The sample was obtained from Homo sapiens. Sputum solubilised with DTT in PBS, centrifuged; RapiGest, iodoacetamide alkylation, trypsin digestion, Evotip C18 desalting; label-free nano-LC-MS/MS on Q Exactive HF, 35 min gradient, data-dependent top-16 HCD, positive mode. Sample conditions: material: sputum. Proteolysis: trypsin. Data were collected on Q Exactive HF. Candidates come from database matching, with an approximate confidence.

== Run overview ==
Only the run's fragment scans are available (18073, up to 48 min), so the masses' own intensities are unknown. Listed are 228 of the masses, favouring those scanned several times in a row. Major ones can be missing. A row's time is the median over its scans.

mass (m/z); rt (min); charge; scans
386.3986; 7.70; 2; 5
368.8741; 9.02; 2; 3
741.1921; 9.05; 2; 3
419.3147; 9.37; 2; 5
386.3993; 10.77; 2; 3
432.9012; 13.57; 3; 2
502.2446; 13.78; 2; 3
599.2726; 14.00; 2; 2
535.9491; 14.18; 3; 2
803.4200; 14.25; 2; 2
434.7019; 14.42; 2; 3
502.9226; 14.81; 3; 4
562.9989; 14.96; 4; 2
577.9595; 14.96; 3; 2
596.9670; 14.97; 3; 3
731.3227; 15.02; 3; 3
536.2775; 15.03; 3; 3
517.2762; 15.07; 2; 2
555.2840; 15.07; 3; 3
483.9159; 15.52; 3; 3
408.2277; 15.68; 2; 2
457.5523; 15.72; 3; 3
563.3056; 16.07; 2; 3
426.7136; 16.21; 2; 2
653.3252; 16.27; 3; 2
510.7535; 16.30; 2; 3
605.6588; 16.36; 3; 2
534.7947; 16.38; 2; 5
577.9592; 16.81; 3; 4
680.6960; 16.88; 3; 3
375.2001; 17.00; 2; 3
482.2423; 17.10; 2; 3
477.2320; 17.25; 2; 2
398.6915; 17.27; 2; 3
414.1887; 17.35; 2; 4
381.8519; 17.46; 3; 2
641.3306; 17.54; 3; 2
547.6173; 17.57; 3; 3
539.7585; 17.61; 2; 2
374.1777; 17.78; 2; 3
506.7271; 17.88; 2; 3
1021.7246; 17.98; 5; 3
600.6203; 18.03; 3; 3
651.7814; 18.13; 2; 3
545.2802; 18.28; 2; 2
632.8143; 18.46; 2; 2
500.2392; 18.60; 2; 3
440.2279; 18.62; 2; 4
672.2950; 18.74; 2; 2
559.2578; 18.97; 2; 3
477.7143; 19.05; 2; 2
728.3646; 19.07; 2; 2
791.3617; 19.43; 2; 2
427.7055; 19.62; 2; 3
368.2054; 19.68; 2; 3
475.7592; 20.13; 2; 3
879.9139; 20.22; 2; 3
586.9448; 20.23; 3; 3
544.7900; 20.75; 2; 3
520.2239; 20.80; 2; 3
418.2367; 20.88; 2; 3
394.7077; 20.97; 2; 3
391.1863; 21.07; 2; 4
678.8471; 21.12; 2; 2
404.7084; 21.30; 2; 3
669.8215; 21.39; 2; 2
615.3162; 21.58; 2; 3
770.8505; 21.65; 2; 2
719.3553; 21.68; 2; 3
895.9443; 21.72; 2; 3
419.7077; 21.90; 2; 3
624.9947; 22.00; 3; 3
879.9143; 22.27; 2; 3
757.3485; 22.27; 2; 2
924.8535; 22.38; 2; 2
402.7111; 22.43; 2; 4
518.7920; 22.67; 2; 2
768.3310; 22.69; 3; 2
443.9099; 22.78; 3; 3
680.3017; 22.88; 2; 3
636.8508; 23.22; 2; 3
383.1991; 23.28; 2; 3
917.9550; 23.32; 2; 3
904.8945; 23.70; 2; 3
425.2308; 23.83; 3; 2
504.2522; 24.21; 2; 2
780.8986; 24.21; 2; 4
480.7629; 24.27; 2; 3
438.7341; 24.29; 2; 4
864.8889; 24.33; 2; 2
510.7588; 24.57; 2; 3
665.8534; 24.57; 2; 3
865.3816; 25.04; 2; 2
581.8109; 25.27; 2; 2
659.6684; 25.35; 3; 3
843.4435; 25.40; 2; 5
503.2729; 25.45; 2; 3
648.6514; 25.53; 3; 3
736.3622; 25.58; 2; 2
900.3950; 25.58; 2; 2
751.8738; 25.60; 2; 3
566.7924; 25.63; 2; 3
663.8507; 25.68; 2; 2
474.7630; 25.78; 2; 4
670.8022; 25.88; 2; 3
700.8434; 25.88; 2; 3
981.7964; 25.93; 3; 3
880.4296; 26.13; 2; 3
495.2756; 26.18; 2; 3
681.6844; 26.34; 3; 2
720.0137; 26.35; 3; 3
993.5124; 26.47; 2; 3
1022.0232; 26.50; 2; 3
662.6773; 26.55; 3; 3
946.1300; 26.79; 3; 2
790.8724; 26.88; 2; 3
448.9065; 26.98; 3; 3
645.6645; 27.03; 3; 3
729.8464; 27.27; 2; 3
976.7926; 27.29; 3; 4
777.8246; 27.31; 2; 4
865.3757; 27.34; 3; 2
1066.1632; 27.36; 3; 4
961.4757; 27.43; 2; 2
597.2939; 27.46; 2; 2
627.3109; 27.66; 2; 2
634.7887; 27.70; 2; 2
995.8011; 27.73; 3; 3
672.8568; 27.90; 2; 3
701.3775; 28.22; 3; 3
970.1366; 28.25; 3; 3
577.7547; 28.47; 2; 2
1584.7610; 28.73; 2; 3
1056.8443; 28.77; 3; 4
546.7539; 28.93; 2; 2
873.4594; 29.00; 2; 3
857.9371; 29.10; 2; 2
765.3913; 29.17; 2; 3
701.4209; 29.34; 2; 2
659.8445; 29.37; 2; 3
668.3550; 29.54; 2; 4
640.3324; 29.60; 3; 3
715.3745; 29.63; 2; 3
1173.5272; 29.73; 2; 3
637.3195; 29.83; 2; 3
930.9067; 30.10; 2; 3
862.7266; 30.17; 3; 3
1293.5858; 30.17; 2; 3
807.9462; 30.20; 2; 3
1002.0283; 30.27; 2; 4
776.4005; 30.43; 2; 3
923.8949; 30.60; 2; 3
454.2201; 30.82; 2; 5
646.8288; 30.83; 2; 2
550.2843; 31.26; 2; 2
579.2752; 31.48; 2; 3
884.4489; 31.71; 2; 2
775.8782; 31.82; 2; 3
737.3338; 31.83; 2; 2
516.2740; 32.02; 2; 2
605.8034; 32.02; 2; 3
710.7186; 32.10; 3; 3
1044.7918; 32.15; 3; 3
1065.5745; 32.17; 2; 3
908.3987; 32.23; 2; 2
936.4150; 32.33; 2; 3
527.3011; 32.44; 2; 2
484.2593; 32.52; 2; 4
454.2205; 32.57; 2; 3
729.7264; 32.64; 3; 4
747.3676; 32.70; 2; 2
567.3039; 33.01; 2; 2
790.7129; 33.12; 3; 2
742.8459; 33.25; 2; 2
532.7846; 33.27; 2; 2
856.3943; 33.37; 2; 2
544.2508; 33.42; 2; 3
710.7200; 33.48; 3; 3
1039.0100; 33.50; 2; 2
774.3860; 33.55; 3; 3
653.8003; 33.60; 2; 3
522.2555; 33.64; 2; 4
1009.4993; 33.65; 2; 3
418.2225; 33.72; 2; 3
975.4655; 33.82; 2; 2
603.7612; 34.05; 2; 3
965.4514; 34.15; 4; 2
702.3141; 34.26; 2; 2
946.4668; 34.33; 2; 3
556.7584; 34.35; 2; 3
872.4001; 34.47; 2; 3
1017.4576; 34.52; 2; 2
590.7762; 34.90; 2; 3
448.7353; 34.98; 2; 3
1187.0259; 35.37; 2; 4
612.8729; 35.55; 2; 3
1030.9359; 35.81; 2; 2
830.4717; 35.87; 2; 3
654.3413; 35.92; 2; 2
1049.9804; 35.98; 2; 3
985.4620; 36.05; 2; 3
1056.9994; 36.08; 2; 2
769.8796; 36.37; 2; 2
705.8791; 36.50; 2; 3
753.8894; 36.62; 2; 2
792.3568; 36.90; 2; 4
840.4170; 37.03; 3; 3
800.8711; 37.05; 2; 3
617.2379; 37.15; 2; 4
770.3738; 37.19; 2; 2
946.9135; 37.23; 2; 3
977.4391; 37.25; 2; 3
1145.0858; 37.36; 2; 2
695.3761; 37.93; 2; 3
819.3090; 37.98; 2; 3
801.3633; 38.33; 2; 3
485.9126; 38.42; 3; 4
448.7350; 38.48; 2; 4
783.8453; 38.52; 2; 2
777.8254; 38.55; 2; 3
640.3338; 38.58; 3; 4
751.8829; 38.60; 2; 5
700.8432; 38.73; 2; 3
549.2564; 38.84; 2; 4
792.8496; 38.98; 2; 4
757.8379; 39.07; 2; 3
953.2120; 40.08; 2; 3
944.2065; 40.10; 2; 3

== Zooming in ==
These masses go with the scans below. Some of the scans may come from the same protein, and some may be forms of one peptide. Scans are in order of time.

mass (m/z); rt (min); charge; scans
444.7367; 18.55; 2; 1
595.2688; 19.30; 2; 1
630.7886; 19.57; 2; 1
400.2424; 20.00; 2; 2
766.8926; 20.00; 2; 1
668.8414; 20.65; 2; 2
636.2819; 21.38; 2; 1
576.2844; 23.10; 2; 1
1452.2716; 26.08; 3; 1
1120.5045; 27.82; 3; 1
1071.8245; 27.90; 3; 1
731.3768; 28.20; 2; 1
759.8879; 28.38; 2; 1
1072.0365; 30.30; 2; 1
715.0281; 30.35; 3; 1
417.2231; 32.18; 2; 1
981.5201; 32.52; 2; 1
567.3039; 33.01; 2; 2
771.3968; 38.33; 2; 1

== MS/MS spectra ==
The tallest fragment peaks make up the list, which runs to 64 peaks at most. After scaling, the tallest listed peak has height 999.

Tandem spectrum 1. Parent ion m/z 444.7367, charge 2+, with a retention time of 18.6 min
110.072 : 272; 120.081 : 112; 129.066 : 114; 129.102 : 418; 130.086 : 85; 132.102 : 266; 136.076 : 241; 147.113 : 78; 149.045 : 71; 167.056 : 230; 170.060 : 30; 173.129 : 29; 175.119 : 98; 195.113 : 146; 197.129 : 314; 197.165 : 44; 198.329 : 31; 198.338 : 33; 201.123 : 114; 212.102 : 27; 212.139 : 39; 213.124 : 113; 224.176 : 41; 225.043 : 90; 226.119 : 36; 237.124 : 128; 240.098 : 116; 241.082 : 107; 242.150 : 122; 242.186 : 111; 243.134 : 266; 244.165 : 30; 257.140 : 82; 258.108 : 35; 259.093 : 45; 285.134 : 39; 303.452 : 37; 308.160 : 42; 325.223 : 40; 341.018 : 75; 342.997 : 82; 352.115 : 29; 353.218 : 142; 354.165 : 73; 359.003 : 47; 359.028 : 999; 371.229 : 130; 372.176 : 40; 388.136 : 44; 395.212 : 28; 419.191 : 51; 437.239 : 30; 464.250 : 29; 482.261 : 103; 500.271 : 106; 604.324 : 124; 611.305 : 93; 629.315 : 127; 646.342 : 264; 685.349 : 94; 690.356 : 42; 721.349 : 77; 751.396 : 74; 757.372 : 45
Assignment: KLEEEQI
Certainty: 98%
From: Myosin-9 (MYH9, P35579)
Fragment assignments: [(132.102, "y1"), (224.176, "b2-H2O"), (242.150, "y2-H2O"), (242.186, "b2"), (243.134, "y2-NH3"), (353.218, "b3-H2O"), (371.229, "b3"), (372.176, "y3-NH3"), (388.136, "internal EEE"), (482.261, "b4-H2O"), (500.271, "b4"), (611.305, "b5-H2O"), (629.315, "b5"), (757.372, "b6")]

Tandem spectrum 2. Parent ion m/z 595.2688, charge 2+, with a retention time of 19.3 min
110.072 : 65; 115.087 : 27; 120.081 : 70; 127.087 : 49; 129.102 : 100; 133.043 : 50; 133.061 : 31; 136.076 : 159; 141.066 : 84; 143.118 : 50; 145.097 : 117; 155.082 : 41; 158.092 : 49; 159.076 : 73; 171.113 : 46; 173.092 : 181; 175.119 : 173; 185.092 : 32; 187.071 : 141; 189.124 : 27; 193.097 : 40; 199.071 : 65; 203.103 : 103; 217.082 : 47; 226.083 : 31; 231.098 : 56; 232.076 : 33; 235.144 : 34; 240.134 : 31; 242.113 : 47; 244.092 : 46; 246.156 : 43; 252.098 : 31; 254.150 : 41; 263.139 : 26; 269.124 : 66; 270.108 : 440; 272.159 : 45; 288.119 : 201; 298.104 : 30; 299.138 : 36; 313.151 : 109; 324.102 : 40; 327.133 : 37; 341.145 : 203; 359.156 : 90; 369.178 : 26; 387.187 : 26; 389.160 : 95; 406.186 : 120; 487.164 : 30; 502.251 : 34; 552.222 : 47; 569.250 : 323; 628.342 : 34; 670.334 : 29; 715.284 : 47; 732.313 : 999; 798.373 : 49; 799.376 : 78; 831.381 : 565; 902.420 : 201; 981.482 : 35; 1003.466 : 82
Assignment: EGTAVYYC(+57.02)AR
Certainty: 99%
From: Probable non-functional immunoglobulin heavy variable 3-38 (IGHV3-38, A0A0C4DH36)
Fragment assignments: [(133.043, "C(cam) immonium"), (136.076, "Y immonium"), (143.118, "internal AV-CO"), (145.097, "internal TA-CO"), (155.082, "internal TA-H2O"), (158.092, "y1-NH3"), (159.076, "a2"), (171.113, "internal AV"), (173.092, "internal TA"), (175.119, "y1"), (187.071, "b2"), (232.076, "internal C(+57.02)A"), (235.144, "internal VY-CO"), (246.156, "y2"), (254.150, "internal TAV-H2O"), (263.139, "internal VY"), (270.108, "b3-H2O"), (272.159, "internal TAV"), (288.119, "b3"), (299.138, "internal YY-CO"), (324.102, "internal YC(+57.02)"), (327.133, "internal YY"), (341.145, "b4-H2O"), (359.156, "b4"), (389.160, "y3-NH3"), (406.186, "y3"), (487.164, "internal YYC(+57.02)"), (552.222, "y4-NH3"), (569.250, "y4"), (715.284, "y5-NH3"), (732.313, "y5"), (831.381, "y6"), (902.420, "y7"), (1003.466, "y8")]

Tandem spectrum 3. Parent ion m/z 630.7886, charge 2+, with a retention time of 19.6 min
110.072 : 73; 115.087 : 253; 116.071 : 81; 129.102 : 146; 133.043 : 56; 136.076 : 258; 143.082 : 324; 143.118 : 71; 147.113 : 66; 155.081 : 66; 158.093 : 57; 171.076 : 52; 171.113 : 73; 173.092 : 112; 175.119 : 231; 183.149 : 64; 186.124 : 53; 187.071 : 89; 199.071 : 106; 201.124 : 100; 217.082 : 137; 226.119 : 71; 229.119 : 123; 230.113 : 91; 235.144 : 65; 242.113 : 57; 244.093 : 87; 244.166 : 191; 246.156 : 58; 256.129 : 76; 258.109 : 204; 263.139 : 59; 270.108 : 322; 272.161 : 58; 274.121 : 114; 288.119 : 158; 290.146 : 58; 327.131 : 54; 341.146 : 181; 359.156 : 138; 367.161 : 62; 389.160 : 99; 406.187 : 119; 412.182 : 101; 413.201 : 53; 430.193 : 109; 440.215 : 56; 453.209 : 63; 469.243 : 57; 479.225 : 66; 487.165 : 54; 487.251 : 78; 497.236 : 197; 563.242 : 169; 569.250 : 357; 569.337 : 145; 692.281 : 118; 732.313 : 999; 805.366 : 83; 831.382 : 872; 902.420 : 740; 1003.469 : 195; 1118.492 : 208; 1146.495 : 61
Against scan 2, the neutral mass is about 71.04 Da heavier. Shared peaks include that scan's y1, y2, y3, y4, y5, y6, y7 and y8. Shifted by that mass: that scan's b2 to 258.109 (b3 here), b3 to 359.156 (b4 here), b4 to 430.193 (b5 here).
Assignment: AEGTAVYYC(+57.02)AR
Certainty: 98%
From: Probable non-functional immunoglobulin heavy variable 3-38 (IGHV3-38, A0A0C4DH36)
Fragment assignments: [(133.043, "C(cam) immonium"), (136.076, "Y immonium"), (143.118, "internal AV-CO"), (158.093, "y1-NH3"), (171.113, "internal AV"), (173.092, "a2"), (175.119, "y1"), (187.071, "internal EG"), (230.113, "a3"), (235.144, "internal VY-CO"), (246.156, "y2"), (258.109, "b3"), (263.139, "internal VY"), (270.108, "internal EGT-H2O"), (272.161, "internal TAV"), (288.119, "internal EGT"), (341.146, "b4-H2O"), (359.156, "b4"), (389.160, "y3-NH3"), (406.187, "y3"), (412.182, "b5-H2O"), (430.193, "b5"), (487.165, "internal YYC(+57.02)"), (497.236, "internal AVYY"), (569.250, "y4"), (732.313, "y5"), (831.382, "y6"), (902.420, "y7"), (1003.469, "y8")]

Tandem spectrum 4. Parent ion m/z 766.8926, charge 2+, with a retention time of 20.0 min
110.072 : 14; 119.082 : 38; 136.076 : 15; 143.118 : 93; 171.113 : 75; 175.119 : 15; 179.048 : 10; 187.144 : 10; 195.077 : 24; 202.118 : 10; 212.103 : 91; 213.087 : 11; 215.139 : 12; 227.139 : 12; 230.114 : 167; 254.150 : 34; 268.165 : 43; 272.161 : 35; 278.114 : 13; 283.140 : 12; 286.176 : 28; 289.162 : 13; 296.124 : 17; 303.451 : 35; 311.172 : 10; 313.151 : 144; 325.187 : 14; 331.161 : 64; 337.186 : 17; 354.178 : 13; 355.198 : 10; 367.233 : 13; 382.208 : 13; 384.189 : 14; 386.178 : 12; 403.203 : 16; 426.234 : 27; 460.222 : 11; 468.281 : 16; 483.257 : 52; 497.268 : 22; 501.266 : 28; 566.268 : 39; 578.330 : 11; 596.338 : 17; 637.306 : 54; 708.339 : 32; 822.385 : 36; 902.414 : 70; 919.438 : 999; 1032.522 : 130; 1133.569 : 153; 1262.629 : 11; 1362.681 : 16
Assignment: AVTQTLPNAAYNNR
Certainty: 99%
From: Olfactomedin-4 (OLFM4, Q6UX06)
Fragment assignments: [(136.076, "Y immonium"), (143.118, "a2"), (171.113, "b2"), (175.119, "y1"), (187.144, "internal TL-CO"), (202.118, "internal TQ-CO"), (212.103, "internal PN"), (215.139, "internal TL"), (230.114, "internal TQ"), (254.150, "b3-H2O"), (272.161, "b3"), (278.114, "internal YN"), (283.140, "internal PNA"), (289.162, "y2"), (313.151, "internal TQT-H2O"), (325.187, "internal LPN"), (331.161, "internal TQT"), (354.178, "internal PNAA"), (382.208, "b4-H2O"), (386.178, "y3-NH3"), (403.203, "y3"), (426.234, "internal TLPN"), (460.222, "y8++"), (483.257, "b5-H2O"), (501.266, "b5"), (566.268, "y4"), (596.338, "b6-H2O"), (637.306, "y5"), (708.339, "y6"), (822.385, "y7"), (902.414, "y8-NH3"), (919.438, "y8"), (1032.522, "y9"), (1133.569, "y10"), (1362.681, "y12")]

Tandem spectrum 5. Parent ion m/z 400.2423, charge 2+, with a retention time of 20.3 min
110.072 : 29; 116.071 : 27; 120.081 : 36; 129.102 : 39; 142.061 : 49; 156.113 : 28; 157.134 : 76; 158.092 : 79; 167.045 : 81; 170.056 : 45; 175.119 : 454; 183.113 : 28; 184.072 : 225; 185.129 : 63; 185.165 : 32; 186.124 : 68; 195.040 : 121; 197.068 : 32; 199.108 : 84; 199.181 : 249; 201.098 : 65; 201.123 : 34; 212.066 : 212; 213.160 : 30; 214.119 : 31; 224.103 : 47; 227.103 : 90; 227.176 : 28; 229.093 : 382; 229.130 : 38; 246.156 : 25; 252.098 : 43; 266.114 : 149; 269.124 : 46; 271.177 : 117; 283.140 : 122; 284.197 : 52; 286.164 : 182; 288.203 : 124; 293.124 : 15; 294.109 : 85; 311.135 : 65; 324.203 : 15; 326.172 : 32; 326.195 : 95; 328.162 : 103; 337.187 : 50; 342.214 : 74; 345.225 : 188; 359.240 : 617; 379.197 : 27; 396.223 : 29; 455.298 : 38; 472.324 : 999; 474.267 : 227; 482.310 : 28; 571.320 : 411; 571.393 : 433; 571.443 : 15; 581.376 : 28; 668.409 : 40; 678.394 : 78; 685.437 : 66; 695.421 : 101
Assignment: NNVLAIR
Certainty: 99%
From: Olfactomedin-4 (OLFM4, Q6UX06)
Fragment assignments: [(157.134, "internal LA-CO"), (158.092, "y1-NH3"), (175.119, "y1"), (185.129, "internal LA"), (185.165, "internal VL-CO"), (186.124, "internal NV-CO"), (201.098, "a2"), (212.066, "b2-NH3"), (213.160, "internal VL"), (214.119, "internal NV"), (229.093, "b2"), (271.177, "y2-NH3"), (284.197, "internal VLA"), (288.203, "y2"), (311.135, "b3-NH3"), (328.162, "b3"), (342.214, "y3-NH3"), (359.240, "y3"), (455.298, "y4-NH3"), (472.324, "y4"), (571.393, "y5"), (668.409, "y6-NH3"), (685.437, "y6")]

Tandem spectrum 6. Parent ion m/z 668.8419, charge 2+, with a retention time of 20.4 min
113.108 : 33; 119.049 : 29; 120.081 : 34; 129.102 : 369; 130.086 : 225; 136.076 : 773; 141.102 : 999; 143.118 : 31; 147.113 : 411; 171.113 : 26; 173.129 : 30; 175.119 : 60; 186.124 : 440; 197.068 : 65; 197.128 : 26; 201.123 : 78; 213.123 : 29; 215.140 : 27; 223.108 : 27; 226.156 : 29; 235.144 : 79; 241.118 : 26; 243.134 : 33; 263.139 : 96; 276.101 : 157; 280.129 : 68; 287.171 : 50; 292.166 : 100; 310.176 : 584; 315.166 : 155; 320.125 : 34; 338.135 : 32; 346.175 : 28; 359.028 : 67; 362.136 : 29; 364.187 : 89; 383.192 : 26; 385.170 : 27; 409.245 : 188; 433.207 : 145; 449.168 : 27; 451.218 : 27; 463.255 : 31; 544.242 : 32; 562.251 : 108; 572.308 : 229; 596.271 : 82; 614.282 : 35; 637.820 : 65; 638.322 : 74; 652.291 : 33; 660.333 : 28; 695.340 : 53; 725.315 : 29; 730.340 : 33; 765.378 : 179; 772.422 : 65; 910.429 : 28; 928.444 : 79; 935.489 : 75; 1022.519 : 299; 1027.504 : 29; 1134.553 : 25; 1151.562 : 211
Assignment: (+57.02)-KESYSIYVYK
Certainty: 80%
Lower-ranked matches: K(+57.02)ESYSIYVYK (10%)
These differ only in where the modification sits.
From: Histone H2B type 1-J (H2BC11, P06899) (or a close relative)
Fragment assignments, taking the likeliest candidate: [(129.102, "y1-H2O"), (130.086, "y1-NH3"), (136.076, "Y immonium"), (147.113, "y1"), (173.129, "internal SI-CO"), (186.124, "b1"), (201.123, "internal SI"), (235.144, "internal YV-CO"), (263.139, "internal YV"), (287.171, "a2"), (292.166, "y2-H2O"), (310.176, "y2"), (315.166, "b2"), (320.125, "internal SYS-H2O"), (338.135, "internal SYS"), (346.175, "internal YSI-H2O"), (364.187, "internal YSI"), (383.192, "b6++"), (385.170, "b3-NH3"), (409.245, "y3"), (451.218, "internal SYSI"), (463.255, "internal SIYV"), (572.308, "y4"), (652.291, "b5"), (660.333, "parent-NH3++"), (765.378, "b6"), (772.422, "y6"), (910.429, "b7-H2O"), (928.444, "b7"), (935.489, "y7"), (1022.519, "y8"), (1027.504, "b8"), (1151.562, "y9")]

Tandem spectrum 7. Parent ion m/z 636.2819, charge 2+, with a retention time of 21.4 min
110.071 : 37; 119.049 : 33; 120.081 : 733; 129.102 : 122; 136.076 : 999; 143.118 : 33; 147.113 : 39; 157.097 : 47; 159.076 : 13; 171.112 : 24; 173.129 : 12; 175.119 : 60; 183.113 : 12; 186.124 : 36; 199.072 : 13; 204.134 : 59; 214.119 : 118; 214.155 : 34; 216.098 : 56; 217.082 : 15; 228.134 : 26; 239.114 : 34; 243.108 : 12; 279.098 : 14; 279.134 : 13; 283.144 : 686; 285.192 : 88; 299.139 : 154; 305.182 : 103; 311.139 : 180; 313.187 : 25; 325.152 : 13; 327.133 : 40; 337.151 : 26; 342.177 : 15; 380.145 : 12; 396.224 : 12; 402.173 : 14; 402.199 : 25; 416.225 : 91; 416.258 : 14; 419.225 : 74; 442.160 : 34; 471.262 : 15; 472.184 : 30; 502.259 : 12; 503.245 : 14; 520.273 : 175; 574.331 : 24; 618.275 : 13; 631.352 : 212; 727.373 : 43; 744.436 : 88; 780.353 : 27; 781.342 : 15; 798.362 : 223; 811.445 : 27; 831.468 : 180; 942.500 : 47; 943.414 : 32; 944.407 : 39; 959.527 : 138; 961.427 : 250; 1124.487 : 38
Assignment: FYYYDTNTGK
Certainty: 99%
From: Olfactomedin-4 (OLFM4, Q6UX06)
Fragment assignments: [(120.081, "F immonium"), (129.102, "y1-H2O"), (136.076, "Y immonium"), (147.113, "y1"), (159.076, "internal TG"), (186.124, "y2-H2O"), (199.072, "internal DT-H2O"), (204.134, "y2"), (216.098, "internal TN"), (217.082, "internal DT"), (279.098, "internal YD"), (283.144, "a2"), (299.139, "internal YY-CO"), (305.182, "y3"), (311.139, "b2"), (327.133, "internal YY"), (380.145, "internal YDT"), (402.199, "y4-NH3"), (419.225, "y4"), (442.160, "internal YYD"), (502.259, "y5-H2O"), (503.245, "y5-NH3"), (520.273, "y5"), (618.275, "y6-NH3"), (780.353, "y7-H2O"), (781.342, "y7-NH3"), (798.362, "y7"), (943.414, "y8-H2O"), (944.407, "y8-NH3"), (961.427, "y8"), (1124.487, "y9")]

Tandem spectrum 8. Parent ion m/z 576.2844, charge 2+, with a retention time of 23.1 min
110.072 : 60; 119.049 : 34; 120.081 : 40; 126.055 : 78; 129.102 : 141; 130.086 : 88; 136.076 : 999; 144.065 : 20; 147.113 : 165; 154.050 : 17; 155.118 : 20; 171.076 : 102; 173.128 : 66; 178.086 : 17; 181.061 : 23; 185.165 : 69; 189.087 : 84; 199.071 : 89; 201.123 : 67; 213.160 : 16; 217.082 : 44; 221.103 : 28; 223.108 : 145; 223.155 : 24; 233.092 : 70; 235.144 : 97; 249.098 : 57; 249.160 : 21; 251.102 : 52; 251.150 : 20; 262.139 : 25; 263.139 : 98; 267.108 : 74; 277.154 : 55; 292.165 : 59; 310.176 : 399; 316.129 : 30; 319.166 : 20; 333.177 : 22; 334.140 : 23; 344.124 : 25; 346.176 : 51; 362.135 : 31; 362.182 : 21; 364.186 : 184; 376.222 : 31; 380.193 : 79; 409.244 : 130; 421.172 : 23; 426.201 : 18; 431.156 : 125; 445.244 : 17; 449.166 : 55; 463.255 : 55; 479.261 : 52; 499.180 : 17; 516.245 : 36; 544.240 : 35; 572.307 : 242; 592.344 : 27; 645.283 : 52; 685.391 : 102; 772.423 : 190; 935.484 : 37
Assignment: ESYSIYVYK
Certainty: 99%
From: Histone H2B type 1-J (H2BC11, P06899) (or a close relative)
Fragment assignments: [(129.102, "y1-H2O"), (130.086, "y1-NH3"), (136.076, "Y immonium"), (147.113, "y1"), (173.128, "internal SI-CO"), (189.087, "a2"), (199.071, "b2-H2O"), (201.123, "internal SI"), (217.082, "b2"), (223.108, "internal SY-CO"), (233.092, "internal SY-H2O"), (235.144, "internal YV-CO"), (249.160, "internal IY-CO"), (251.102, "internal SY"), (263.139, "internal YV"), (277.154, "internal IY"), (292.165, "y2-H2O"), (310.176, "y2"), (346.176, "internal YSI-H2O"), (362.135, "b3-H2O"), (364.186, "internal YSI"), (376.222, "internal IYV"), (409.244, "y3"), (426.201, "internal YVY"), (449.166, "b4-H2O"), (463.255, "internal SIYV"), (572.307, "y4"), (685.391, "y5"), (772.423, "y6"), (935.484, "y7")]

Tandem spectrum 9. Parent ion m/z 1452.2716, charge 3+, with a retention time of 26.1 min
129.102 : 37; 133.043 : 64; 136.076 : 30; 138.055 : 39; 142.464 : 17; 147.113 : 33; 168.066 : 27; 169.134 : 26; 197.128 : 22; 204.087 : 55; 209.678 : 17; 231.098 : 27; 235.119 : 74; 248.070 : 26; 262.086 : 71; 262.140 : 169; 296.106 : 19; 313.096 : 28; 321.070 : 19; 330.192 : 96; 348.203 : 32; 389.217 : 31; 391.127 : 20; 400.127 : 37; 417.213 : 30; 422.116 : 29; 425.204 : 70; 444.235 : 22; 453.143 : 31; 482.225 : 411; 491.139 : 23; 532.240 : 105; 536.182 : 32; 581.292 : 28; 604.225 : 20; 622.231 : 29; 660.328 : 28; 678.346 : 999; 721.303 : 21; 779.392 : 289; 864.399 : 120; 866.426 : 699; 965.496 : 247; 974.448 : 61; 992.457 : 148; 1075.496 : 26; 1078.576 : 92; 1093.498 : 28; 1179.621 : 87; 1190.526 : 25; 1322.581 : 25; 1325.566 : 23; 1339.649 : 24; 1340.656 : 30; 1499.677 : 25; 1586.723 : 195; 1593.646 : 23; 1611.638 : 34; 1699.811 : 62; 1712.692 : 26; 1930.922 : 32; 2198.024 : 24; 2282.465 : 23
Assignment: HPINSEWQTDNC(+57.02)ETC(+57.02)TC(+57.02)YETEISC(+57.02)C(+57.02)TLVSTPVGYDK
Certainty: 99%
From: Beta-microseminoprotein (MSMB, P08118)
Fragment assignments: [(129.102, "y1-H2O"), (133.043, "C(cam) immonium"), (136.076, "Y immonium"), (147.113, "y1"), (169.134, "internal PV-CO"), (197.128, "internal PV"), (231.098, "internal ET"), (235.119, "b2"), (248.070, "internal SC(+57.02)"), (262.086, "internal TC(+57.02)"), (262.140, "y2"), (321.070, "internal C(+57.02)C(+57.02)"), (330.192, "b3-H2O"), (348.203, "b3"), (391.127, "internal C(+57.02)ET"), (417.213, "internal PVGY"), (422.116, "internal C(+57.02)TC(+57.02)"), (425.204, "y3"), (444.235, "b4-H2O"), (453.143, "internal C(+57.02)YE"), (482.225, "y4"), (532.240, "internal PVGYD"), (581.292, "y5"), (660.328, "y6-H2O"), (678.346, "y6"), (779.392, "y7"), (864.399, "b7"), (866.426, "y8"), (965.496, "y9"), (974.448, "b8-H2O"), (992.457, "b8"), (1075.496, "b9-H2O"), (1078.576, "y10"), (1093.498, "b9"), (1179.621, "y11"), (1190.526, "b10-H2O"), (1322.581, "b11"), (1339.649, "y12"), (1340.656, "y12 isotope"), (1499.677, "y13"), (1586.723, "y14"), (1593.646, "b13-H2O"), (1611.638, "b13"), (1699.811, "y15"), (1712.692, "b14")]

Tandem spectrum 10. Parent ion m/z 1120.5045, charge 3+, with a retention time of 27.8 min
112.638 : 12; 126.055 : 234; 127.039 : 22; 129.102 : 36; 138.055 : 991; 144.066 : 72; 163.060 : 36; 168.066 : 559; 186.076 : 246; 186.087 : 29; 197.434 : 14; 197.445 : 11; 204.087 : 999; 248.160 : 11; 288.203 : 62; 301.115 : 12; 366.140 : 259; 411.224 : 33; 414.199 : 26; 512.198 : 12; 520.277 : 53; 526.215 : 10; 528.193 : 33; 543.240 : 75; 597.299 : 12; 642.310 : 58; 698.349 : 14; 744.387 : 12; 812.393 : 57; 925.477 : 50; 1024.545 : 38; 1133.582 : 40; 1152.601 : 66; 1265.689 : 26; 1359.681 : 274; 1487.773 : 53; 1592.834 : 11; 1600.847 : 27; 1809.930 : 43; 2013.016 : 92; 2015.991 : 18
Assignment: LNDTTLQVLNTWYTK plus an N-glycan near 1550 Da; its composition is open
Certainty: 90%
From: Olfactomedin-4 (OLFM4, Q6UX06)
Fragment assignments: [(129.102, "y1-H2O"), (138.055, "HexNAc fragment oxonium"), (144.066, "HexNAc fragment oxonium"), (168.066, "HexNAc-2H2O oxonium"), (186.076, "HexNAc-H2O oxonium"), (204.087, "HexNAc oxonium"), (248.160, "y2"), (366.140, "HexHexNAc oxonium"), (411.224, "y3"), (512.198, "HexHexNAcFuc oxonium"), (528.193, "Hex2HexNAc oxonium"), (597.299, "y4"), (698.349, "y5"), (812.393, "y6"), (925.477, "y7"), (1024.545, "y8"), (1152.601, "y9"), (1265.689, "y10"), (1809.930, "Y0"), (2013.016, "Y1")]

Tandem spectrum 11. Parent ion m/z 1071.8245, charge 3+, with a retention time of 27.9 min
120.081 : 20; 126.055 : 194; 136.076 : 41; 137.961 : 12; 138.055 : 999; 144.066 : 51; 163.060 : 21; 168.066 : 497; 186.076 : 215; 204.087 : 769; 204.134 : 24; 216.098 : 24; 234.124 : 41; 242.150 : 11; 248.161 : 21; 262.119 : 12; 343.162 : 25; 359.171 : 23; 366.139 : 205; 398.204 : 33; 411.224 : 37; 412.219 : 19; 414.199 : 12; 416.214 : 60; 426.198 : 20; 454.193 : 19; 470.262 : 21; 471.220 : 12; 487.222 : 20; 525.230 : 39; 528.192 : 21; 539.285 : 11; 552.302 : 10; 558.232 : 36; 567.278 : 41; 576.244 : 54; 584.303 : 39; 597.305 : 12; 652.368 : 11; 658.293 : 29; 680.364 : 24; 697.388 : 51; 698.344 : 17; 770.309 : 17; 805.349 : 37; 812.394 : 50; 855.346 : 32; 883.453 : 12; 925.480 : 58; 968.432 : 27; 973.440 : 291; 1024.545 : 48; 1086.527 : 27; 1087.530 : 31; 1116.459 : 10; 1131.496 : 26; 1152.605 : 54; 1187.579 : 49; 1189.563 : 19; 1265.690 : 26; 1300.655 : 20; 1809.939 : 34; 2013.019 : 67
Assignment: LNDTTLQVLNTWYTK plus an N-glycan near 1404 Da; its composition is open
Certainty: 90%
From: Olfactomedin-4 (OLFM4, Q6UX06)
Fragment assignments: [(136.076, "Y immonium"), (138.055, "HexNAc fragment oxonium"), (144.066, "HexNAc fragment oxonium"), (168.066, "HexNAc-2H2O oxonium"), (186.076, "HexNAc-H2O oxonium"), (204.087, "HexNAc oxonium"), (216.098, "internal NT"), (242.150, "internal LQ"), (248.161, "y2"), (343.162, "b3"), (366.139, "HexHexNAc oxonium"), (411.224, "y3"), (426.198, "b4-H2O"), (528.192, "Hex2HexNAc oxonium"), (597.305, "y4"), (698.344, "y5"), (812.394, "y6"), (925.480, "y7"), (1024.545, "y8"), (1152.605, "y9"), (1265.690, "y10"), (1809.939, "Y0"), (2013.019, "Y1")]

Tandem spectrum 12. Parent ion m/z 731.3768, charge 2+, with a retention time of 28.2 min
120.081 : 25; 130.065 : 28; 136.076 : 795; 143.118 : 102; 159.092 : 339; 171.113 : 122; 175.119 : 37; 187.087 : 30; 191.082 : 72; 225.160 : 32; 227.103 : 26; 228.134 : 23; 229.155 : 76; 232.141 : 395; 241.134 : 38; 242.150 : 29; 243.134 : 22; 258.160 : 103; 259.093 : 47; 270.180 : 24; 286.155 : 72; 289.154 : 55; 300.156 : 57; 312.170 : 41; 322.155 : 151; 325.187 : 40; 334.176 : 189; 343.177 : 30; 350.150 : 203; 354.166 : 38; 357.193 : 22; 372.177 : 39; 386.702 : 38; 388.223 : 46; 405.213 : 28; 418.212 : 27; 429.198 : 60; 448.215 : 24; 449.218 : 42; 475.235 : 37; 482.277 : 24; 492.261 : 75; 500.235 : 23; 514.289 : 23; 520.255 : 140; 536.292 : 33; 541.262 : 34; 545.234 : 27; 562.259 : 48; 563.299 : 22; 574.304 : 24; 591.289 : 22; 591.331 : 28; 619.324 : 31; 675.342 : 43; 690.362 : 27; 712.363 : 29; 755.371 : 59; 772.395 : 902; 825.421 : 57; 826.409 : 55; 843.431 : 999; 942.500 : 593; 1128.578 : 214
Assignment: GLYWVAPLNTDGR
Certainty: 99%
From: Olfactomedin-4 (OLFM4, Q6UX06)
Fragment assignments: [(136.076, "Y immonium"), (143.118, "a2"), (159.092, "W immonium"), (171.113, "b2"), (175.119, "y1"), (228.134, "internal LN"), (232.141, "y2"), (258.160, "internal WV-CO"), (286.155, "internal WV"), (322.155, "internal YW-CO"), (325.187, "internal PLN"), (334.176, "b3"), (350.150, "internal YW"), (357.193, "internal WVA"), (386.702, "y7++"), (448.215, "y4"), (449.218, "internal YWV"), (492.261, "a4"), (520.255, "b4"), (541.262, "internal PLNTD"), (545.234, "y5-NH3"), (562.259, "y5"), (591.331, "a5"), (619.324, "b5"), (675.342, "y6"), (690.362, "b6"), (755.371, "y7-NH3"), (772.395, "y7"), (825.421, "y8-H2O"), (826.409, "y8-NH3"), (843.431, "y8"), (942.500, "y9"), (1128.578, "y10")]

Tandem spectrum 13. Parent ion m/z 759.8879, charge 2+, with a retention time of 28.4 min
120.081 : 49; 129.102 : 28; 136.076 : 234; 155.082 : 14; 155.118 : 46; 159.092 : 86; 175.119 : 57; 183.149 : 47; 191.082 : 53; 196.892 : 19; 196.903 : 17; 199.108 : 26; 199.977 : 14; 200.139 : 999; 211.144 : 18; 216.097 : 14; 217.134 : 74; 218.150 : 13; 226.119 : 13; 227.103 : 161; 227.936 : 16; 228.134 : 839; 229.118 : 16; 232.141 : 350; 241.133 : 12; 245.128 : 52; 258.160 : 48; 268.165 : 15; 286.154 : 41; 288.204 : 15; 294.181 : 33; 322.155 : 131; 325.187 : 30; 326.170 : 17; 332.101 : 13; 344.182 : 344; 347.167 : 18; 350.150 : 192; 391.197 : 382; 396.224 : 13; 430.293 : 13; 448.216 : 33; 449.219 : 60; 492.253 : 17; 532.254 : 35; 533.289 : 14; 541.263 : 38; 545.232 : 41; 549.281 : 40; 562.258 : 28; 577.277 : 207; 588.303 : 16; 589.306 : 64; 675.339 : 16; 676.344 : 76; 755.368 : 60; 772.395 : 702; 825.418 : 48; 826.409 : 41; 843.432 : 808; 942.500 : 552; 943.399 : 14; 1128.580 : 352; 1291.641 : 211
Against scan 12, the neutral mass is about 57.02 Da heavier. The peaks in common include that scan's y2, y4, y5, y6, y7, y8, y9 and y10. Shifted by that mass: scan 12's b2 to 228.134, b3 to 391.197, b4 to 577.277, b5 to 676.344.
Assignment: (+57.02)-GLYWVAPLNTDGR
Certainty: 75%
From: Olfactomedin-4 (OLFM4, Q6UX06), if the peptide is right
Fragment assignments: [(136.076, "Y immonium"), (159.092, "W immonium"), (175.119, "y1"), (183.149, "internal PL-CO"), (200.139, "a2"), (211.144, "internal PL"), (216.097, "internal NT"), (228.134, "b2"), (232.141, "y2"), (258.160, "internal WV-CO"), (268.165, "internal VAP"), (286.154, "internal WV"), (322.155, "internal YW-CO"), (325.187, "internal PLN"), (347.167, "y3"), (350.150, "internal YW"), (391.197, "b3"), (396.224, "internal APLN"), (448.216, "y4"), (449.219, "internal YWV"), (541.263, "internal PLNTD"), (545.232, "y5-NH3"), (549.281, "a4"), (562.258, "y5"), (577.277, "b4"), (675.339, "y6"), (676.344, "b5"), (755.368, "y7-NH3"), (772.395, "y7"), (825.418, "y8-H2O"), (843.432, "y8"), (942.500, "y9"), (1128.580, "y10"), (1291.641, "y11")]

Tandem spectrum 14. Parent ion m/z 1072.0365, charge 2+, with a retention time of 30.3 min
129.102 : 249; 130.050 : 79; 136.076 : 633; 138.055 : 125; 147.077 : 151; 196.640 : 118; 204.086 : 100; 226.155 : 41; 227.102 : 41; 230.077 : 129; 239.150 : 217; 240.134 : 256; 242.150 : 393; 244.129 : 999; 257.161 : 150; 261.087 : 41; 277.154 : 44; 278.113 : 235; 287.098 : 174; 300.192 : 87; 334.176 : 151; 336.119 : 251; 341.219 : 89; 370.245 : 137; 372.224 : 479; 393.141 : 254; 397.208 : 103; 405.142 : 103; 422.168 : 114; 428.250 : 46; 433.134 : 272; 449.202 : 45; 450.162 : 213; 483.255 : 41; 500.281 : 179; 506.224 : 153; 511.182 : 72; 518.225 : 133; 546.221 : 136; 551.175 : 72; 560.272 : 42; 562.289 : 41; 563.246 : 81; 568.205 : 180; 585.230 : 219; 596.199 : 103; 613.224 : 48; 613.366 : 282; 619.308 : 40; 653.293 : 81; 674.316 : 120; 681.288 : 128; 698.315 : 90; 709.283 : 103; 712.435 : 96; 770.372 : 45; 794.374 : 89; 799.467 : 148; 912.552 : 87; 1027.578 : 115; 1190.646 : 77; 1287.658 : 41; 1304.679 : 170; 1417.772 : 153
Assignment: YNDGYLLNYDLSVLQKPQ
Certainty: 99%
From: Olfactomedin-4 (OLFM4, Q6UX06)
Fragment assignments: [(130.050, "y1-NH3"), (136.076, "Y immonium"), (147.077, "y1"), (226.155, "internal KP"), (227.102, "y2-NH3"), (230.077, "internal ND"), (242.150, "internal LQ"), (244.129, "y2"), (257.161, "internal QK"), (261.087, "b2-NH3"), (277.154, "internal YL"), (278.113, "b2"), (287.098, "internal NDG"), (300.192, "internal LSV"), (334.176, "internal GYL"), (336.119, "internal DGY"), (341.219, "internal LLN"), (370.245, "internal LQK"), (372.224, "y3"), (393.141, "b3"), (422.168, "a4"), (428.250, "internal SVLQ"), (433.134, "b4-NH3"), (449.202, "internal DGYL"), (450.162, "b4"), (483.255, "y4-NH3"), (500.281, "y4"), (506.224, "internal LNYD"), (585.230, "a5"), (596.199, "b5-NH3"), (613.224, "b5"), (613.366, "y5"), (709.283, "b6-NH3"), (712.435, "y6"), (799.467, "y7"), (912.552, "y8"), (1027.578, "y9"), (1190.646, "y10"), (1287.658, "y11-NH3"), (1304.679, "y11"), (1417.772, "y12")]

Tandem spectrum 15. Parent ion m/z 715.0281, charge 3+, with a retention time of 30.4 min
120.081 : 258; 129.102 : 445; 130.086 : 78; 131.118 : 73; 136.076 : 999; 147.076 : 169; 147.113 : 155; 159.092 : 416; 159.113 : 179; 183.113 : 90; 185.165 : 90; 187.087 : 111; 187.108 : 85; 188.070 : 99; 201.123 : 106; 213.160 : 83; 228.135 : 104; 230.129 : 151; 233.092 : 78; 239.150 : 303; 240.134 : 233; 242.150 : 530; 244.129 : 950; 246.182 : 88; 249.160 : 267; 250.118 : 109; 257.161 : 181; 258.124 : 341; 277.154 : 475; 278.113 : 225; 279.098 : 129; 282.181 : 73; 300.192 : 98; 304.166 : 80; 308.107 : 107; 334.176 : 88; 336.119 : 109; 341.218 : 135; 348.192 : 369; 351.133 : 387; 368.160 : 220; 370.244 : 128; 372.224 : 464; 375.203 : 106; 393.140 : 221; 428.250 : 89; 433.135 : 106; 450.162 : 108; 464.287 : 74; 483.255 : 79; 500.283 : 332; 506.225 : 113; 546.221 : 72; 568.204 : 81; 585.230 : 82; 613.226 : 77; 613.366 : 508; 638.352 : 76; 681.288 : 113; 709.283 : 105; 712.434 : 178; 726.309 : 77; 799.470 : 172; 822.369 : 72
The same neutral mass as scan 14, in a different charge state and at about the same time. Recurring here: scan 14's b5, y1, y2, y3, y4, y5, y6 and y7.
Assignment: YNDGYLLNYDLSVLQKPQ
Certainty: 99%
From: Olfactomedin-4 (OLFM4, Q6UX06)
Fragment assignments: [(136.076, "Y immonium"), (147.076, "y1"), (244.129, "y2"), (250.118, "a2"), (278.113, "b2"), (282.181, "internal LSV-H2O"), (300.192, "internal LSV"), (334.176, "internal GYL"), (336.119, "internal DGY"), (341.218, "internal LLN"), (370.244, "internal LQK"), (372.224, "y3"), (393.140, "b3"), (428.250, "internal SVLQ"), (433.135, "b4-NH3"), (450.162, "b4"), (483.255, "y4-NH3"), (500.283, "y4"), (506.225, "internal LNYD"), (585.230, "a5"), (613.226, "b5"), (613.366, "y5"), (709.283, "b6-NH3"), (712.434, "y6"), (726.309, "b6"), (799.470, "y7"), (822.369, "b7-NH3")]

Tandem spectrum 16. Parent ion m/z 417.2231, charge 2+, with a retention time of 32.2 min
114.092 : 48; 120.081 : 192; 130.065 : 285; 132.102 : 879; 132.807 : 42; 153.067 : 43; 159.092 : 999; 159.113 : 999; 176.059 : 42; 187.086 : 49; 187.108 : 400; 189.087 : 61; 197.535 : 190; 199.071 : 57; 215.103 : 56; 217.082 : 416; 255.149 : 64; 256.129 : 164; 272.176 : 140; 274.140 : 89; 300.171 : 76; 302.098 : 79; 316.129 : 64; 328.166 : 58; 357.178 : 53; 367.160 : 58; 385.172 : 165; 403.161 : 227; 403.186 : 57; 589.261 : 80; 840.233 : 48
Assignment: SVSEWII
Certainty: 98%
From: Beta-microseminoprotein (MSMB, P08118)
Fragment assignments: [(114.092, "y1-H2O"), (132.102, "y1"), (159.092, "W immonium"), (159.113, "a2"), (187.108, "b2"), (189.087, "internal SE-CO"), (199.071, "internal SE-H2O"), (217.082, "internal SE"), (256.129, "b3-H2O"), (272.176, "internal WI-CO"), (274.140, "b3"), (300.171, "internal WI"), (316.129, "internal EW"), (385.172, "b4-H2O"), (403.161, "internal SEW"), (403.186, "b4"), (589.261, "b5")]

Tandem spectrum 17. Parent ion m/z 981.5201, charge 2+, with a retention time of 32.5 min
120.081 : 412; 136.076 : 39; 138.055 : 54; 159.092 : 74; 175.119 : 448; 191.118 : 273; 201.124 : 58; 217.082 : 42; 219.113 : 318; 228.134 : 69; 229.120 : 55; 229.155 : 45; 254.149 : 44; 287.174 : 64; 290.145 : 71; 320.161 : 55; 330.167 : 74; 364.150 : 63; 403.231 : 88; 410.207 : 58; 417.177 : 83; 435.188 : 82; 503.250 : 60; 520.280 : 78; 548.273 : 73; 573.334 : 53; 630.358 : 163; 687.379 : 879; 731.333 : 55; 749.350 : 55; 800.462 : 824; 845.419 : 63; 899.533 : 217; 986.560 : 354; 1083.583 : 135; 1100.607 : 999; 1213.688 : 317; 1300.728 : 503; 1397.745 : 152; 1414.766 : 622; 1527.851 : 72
Assignment: AFTDLNSINSVLGGGILDR
Certainty: 99%
From: Prominin-1 (PROM1, O43490)
Fragment assignments: [(120.081, "F immonium"), (175.119, "y1"), (191.118, "a2"), (201.124, "internal SI"), (217.082, "internal TD"), (219.113, "b2"), (228.134, "internal LN"), (229.120, "internal DL"), (290.145, "y2"), (320.161, "b3"), (330.167, "internal TDL"), (364.150, "internal FTD"), (403.231, "y3"), (417.177, "b4-H2O"), (435.188, "b4"), (520.280, "a5"), (548.273, "b5"), (573.334, "y5"), (630.358, "y6"), (687.379, "y7"), (731.333, "b7-H2O"), (749.350, "b7"), (800.462, "y8"), (899.533, "y9"), (986.560, "y10"), (1083.583, "y11-NH3"), (1100.607, "y11"), (1213.688, "y12"), (1300.728, "y13"), (1397.745, "y14-NH3"), (1414.766, "y14"), (1527.851, "y15")]

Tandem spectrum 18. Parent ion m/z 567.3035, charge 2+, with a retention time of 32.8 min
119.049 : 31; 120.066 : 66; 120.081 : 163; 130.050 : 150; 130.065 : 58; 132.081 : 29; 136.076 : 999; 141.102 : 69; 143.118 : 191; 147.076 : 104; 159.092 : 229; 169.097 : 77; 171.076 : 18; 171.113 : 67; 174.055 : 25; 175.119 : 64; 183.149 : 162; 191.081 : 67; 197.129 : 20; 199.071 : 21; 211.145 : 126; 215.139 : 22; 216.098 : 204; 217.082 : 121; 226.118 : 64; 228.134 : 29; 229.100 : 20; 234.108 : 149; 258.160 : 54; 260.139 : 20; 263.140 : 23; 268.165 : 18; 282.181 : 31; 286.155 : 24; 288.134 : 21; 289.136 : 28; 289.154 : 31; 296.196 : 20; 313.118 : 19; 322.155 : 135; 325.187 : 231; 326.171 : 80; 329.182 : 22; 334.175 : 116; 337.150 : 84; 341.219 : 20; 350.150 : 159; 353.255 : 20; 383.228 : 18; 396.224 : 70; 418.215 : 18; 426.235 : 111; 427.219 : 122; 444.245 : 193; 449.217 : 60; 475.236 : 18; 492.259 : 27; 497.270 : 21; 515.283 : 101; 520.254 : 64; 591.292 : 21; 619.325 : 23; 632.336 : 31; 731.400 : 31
Against scan 12, the neutral mass is about 328.15 Da lighter. The peaks in common include that scan's b2, b3, b4 and b5. Shifted by that mass: scan 12's y4 to 120.066 (y1 here), y5 to 234.108 (y2 here), y7 to 444.245 (y4 here), y8 to 515.283 (y5 here).
Assignment: GLYWVAPLNT
Certainty: 99%
From: Olfactomedin-4 (OLFM4, Q6UX06)
Fragment assignments: [(120.066, "y1"), (136.076, "Y immonium"), (141.102, "internal AP-CO"), (143.118, "a2"), (159.092, "W immonium"), (169.097, "internal AP"), (171.113, "b2"), (183.149, "internal PL-CO"), (211.145, "internal PL"), (216.098, "y2-H2O"), (217.082, "y2-NH3"), (228.134, "internal LN"), (234.108, "y2"), (258.160, "internal WV-CO"), (268.165, "internal VAP"), (282.181, "internal APL"), (286.155, "internal WV"), (322.155, "internal YW-CO"), (325.187, "internal PLN"), (329.182, "y3-H2O"), (334.175, "b3"), (350.150, "internal YW"), (396.224, "internal APLN"), (426.235, "y4-H2O"), (427.219, "y4-NH3"), (444.245, "y4"), (449.217, "internal YWV"), (492.259, "a4"), (497.270, "y5-H2O"), (515.283, "y5"), (520.254, "b4"), (619.325, "b5")]

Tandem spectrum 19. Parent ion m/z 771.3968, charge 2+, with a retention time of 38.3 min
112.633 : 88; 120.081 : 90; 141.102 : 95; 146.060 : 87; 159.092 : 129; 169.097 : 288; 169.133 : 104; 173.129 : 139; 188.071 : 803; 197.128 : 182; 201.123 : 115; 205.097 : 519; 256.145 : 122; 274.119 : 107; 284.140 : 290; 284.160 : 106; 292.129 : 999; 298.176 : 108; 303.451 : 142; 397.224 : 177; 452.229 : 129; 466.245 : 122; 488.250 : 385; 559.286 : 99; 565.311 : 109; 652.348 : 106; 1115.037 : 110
Assignment: SLPAPWLSMAPVSW
Certainty: 99%
From: Alpha-1B-glycoprotein (A1BG, P04217)
Fragment assignments: [(141.102, "internal PA-CO"), (159.092, "W immonium"), (169.097, "internal PA"), (169.133, "internal PV-CO"), (173.129, "a2"), (197.128, "internal PV"), (201.123, "b2"), (205.097, "y1"), (256.145, "internal PW-CO"), (274.119, "y2-H2O"), (284.140, "internal PW"), (284.160, "internal PVS"), (292.129, "y2"), (298.176, "b3"), (397.224, "internal PWL"), (452.229, "internal PAPW"), (488.250, "y4"), (559.286, "y5"), (565.311, "internal PAPWL"), (652.348, "b6")]

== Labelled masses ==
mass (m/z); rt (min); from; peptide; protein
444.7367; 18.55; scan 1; KLEEEQI; MYH9
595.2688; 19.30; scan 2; EGTAVYYC(+57.02)AR; IGHV3-38
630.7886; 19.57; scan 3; AEGTAVYYC(+57.02)AR; IGHV3-38
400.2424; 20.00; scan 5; NNVLAIR; OLFM4
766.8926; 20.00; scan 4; AVTQTLPNAAYNNR; OLFM4
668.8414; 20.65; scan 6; (+57.02)-KESYSIYVYK (site uncertain); H2BC11 (or a close relative)
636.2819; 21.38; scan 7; FYYYDTNTGK; OLFM4
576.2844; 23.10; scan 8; ESYSIYVYK; H2BC11 (or a close relative)
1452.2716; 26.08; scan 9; HPINSEWQTDNC(+57.02)ETC(+57.02)TC(+57.02)YETEISC(+57.02)C(+57.02)TLVSTPVGYDK; MSMB
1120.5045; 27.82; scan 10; LNDTTLQVLNTWYTK, glycosylated (about 1550 Da of glycan, composition uncertain); OLFM4
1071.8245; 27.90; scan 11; LNDTTLQVLNTWYTK with an N-glycan of about 1404 Da, composition not settled; OLFM4
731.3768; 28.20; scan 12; GLYWVAPLNTDGR; OLFM4
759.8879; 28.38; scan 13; (+57.02)-GLYWVAPLNTDGR (uncertain); OLFM4, if the peptide is right
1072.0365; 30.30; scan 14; YNDGYLLNYDLSVLQKPQ; OLFM4
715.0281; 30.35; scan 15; YNDGYLLNYDLSVLQKPQ; OLFM4
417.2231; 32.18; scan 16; SVSEWII; MSMB
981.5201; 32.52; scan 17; AFTDLNSINSVLGGGILDR; PROM1
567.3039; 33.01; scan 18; GLYWVAPLNT; OLFM4
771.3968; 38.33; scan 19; SLPAPWLSMAPVSW; A1BG

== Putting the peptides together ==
- Scans 2 and 3: 2 peptides of Probable non-functional immunoglobulin heavy variable 3-38 (IGHV3-38, A0A0C4DH36). These scans cover residues 105-115 of its 116 residues.
- Scans 4, 5, 7, 10, 11, 12, 14, 15 and 18: 7 peptides of Olfactomedin-4 (OLFM4, Q6UX06). These scans cover residues 207-213, 286-298, 359-372, 410-424, 454-463 and 493-510 of its 510 residues. Scan 13 may belong here too.
- Scans 6 and 8: 2 peptides of Histone H2B type 1-J (H2BC11, P06899). These scans cover residues 35-44 of its 126 residues. Each could also come from a close relative.
- Scans 9 and 16: 2 peptides of Beta-microseminoprotein (MSMB, P08118). These scans cover residues 46-81 and 108-114 of its 114 residues.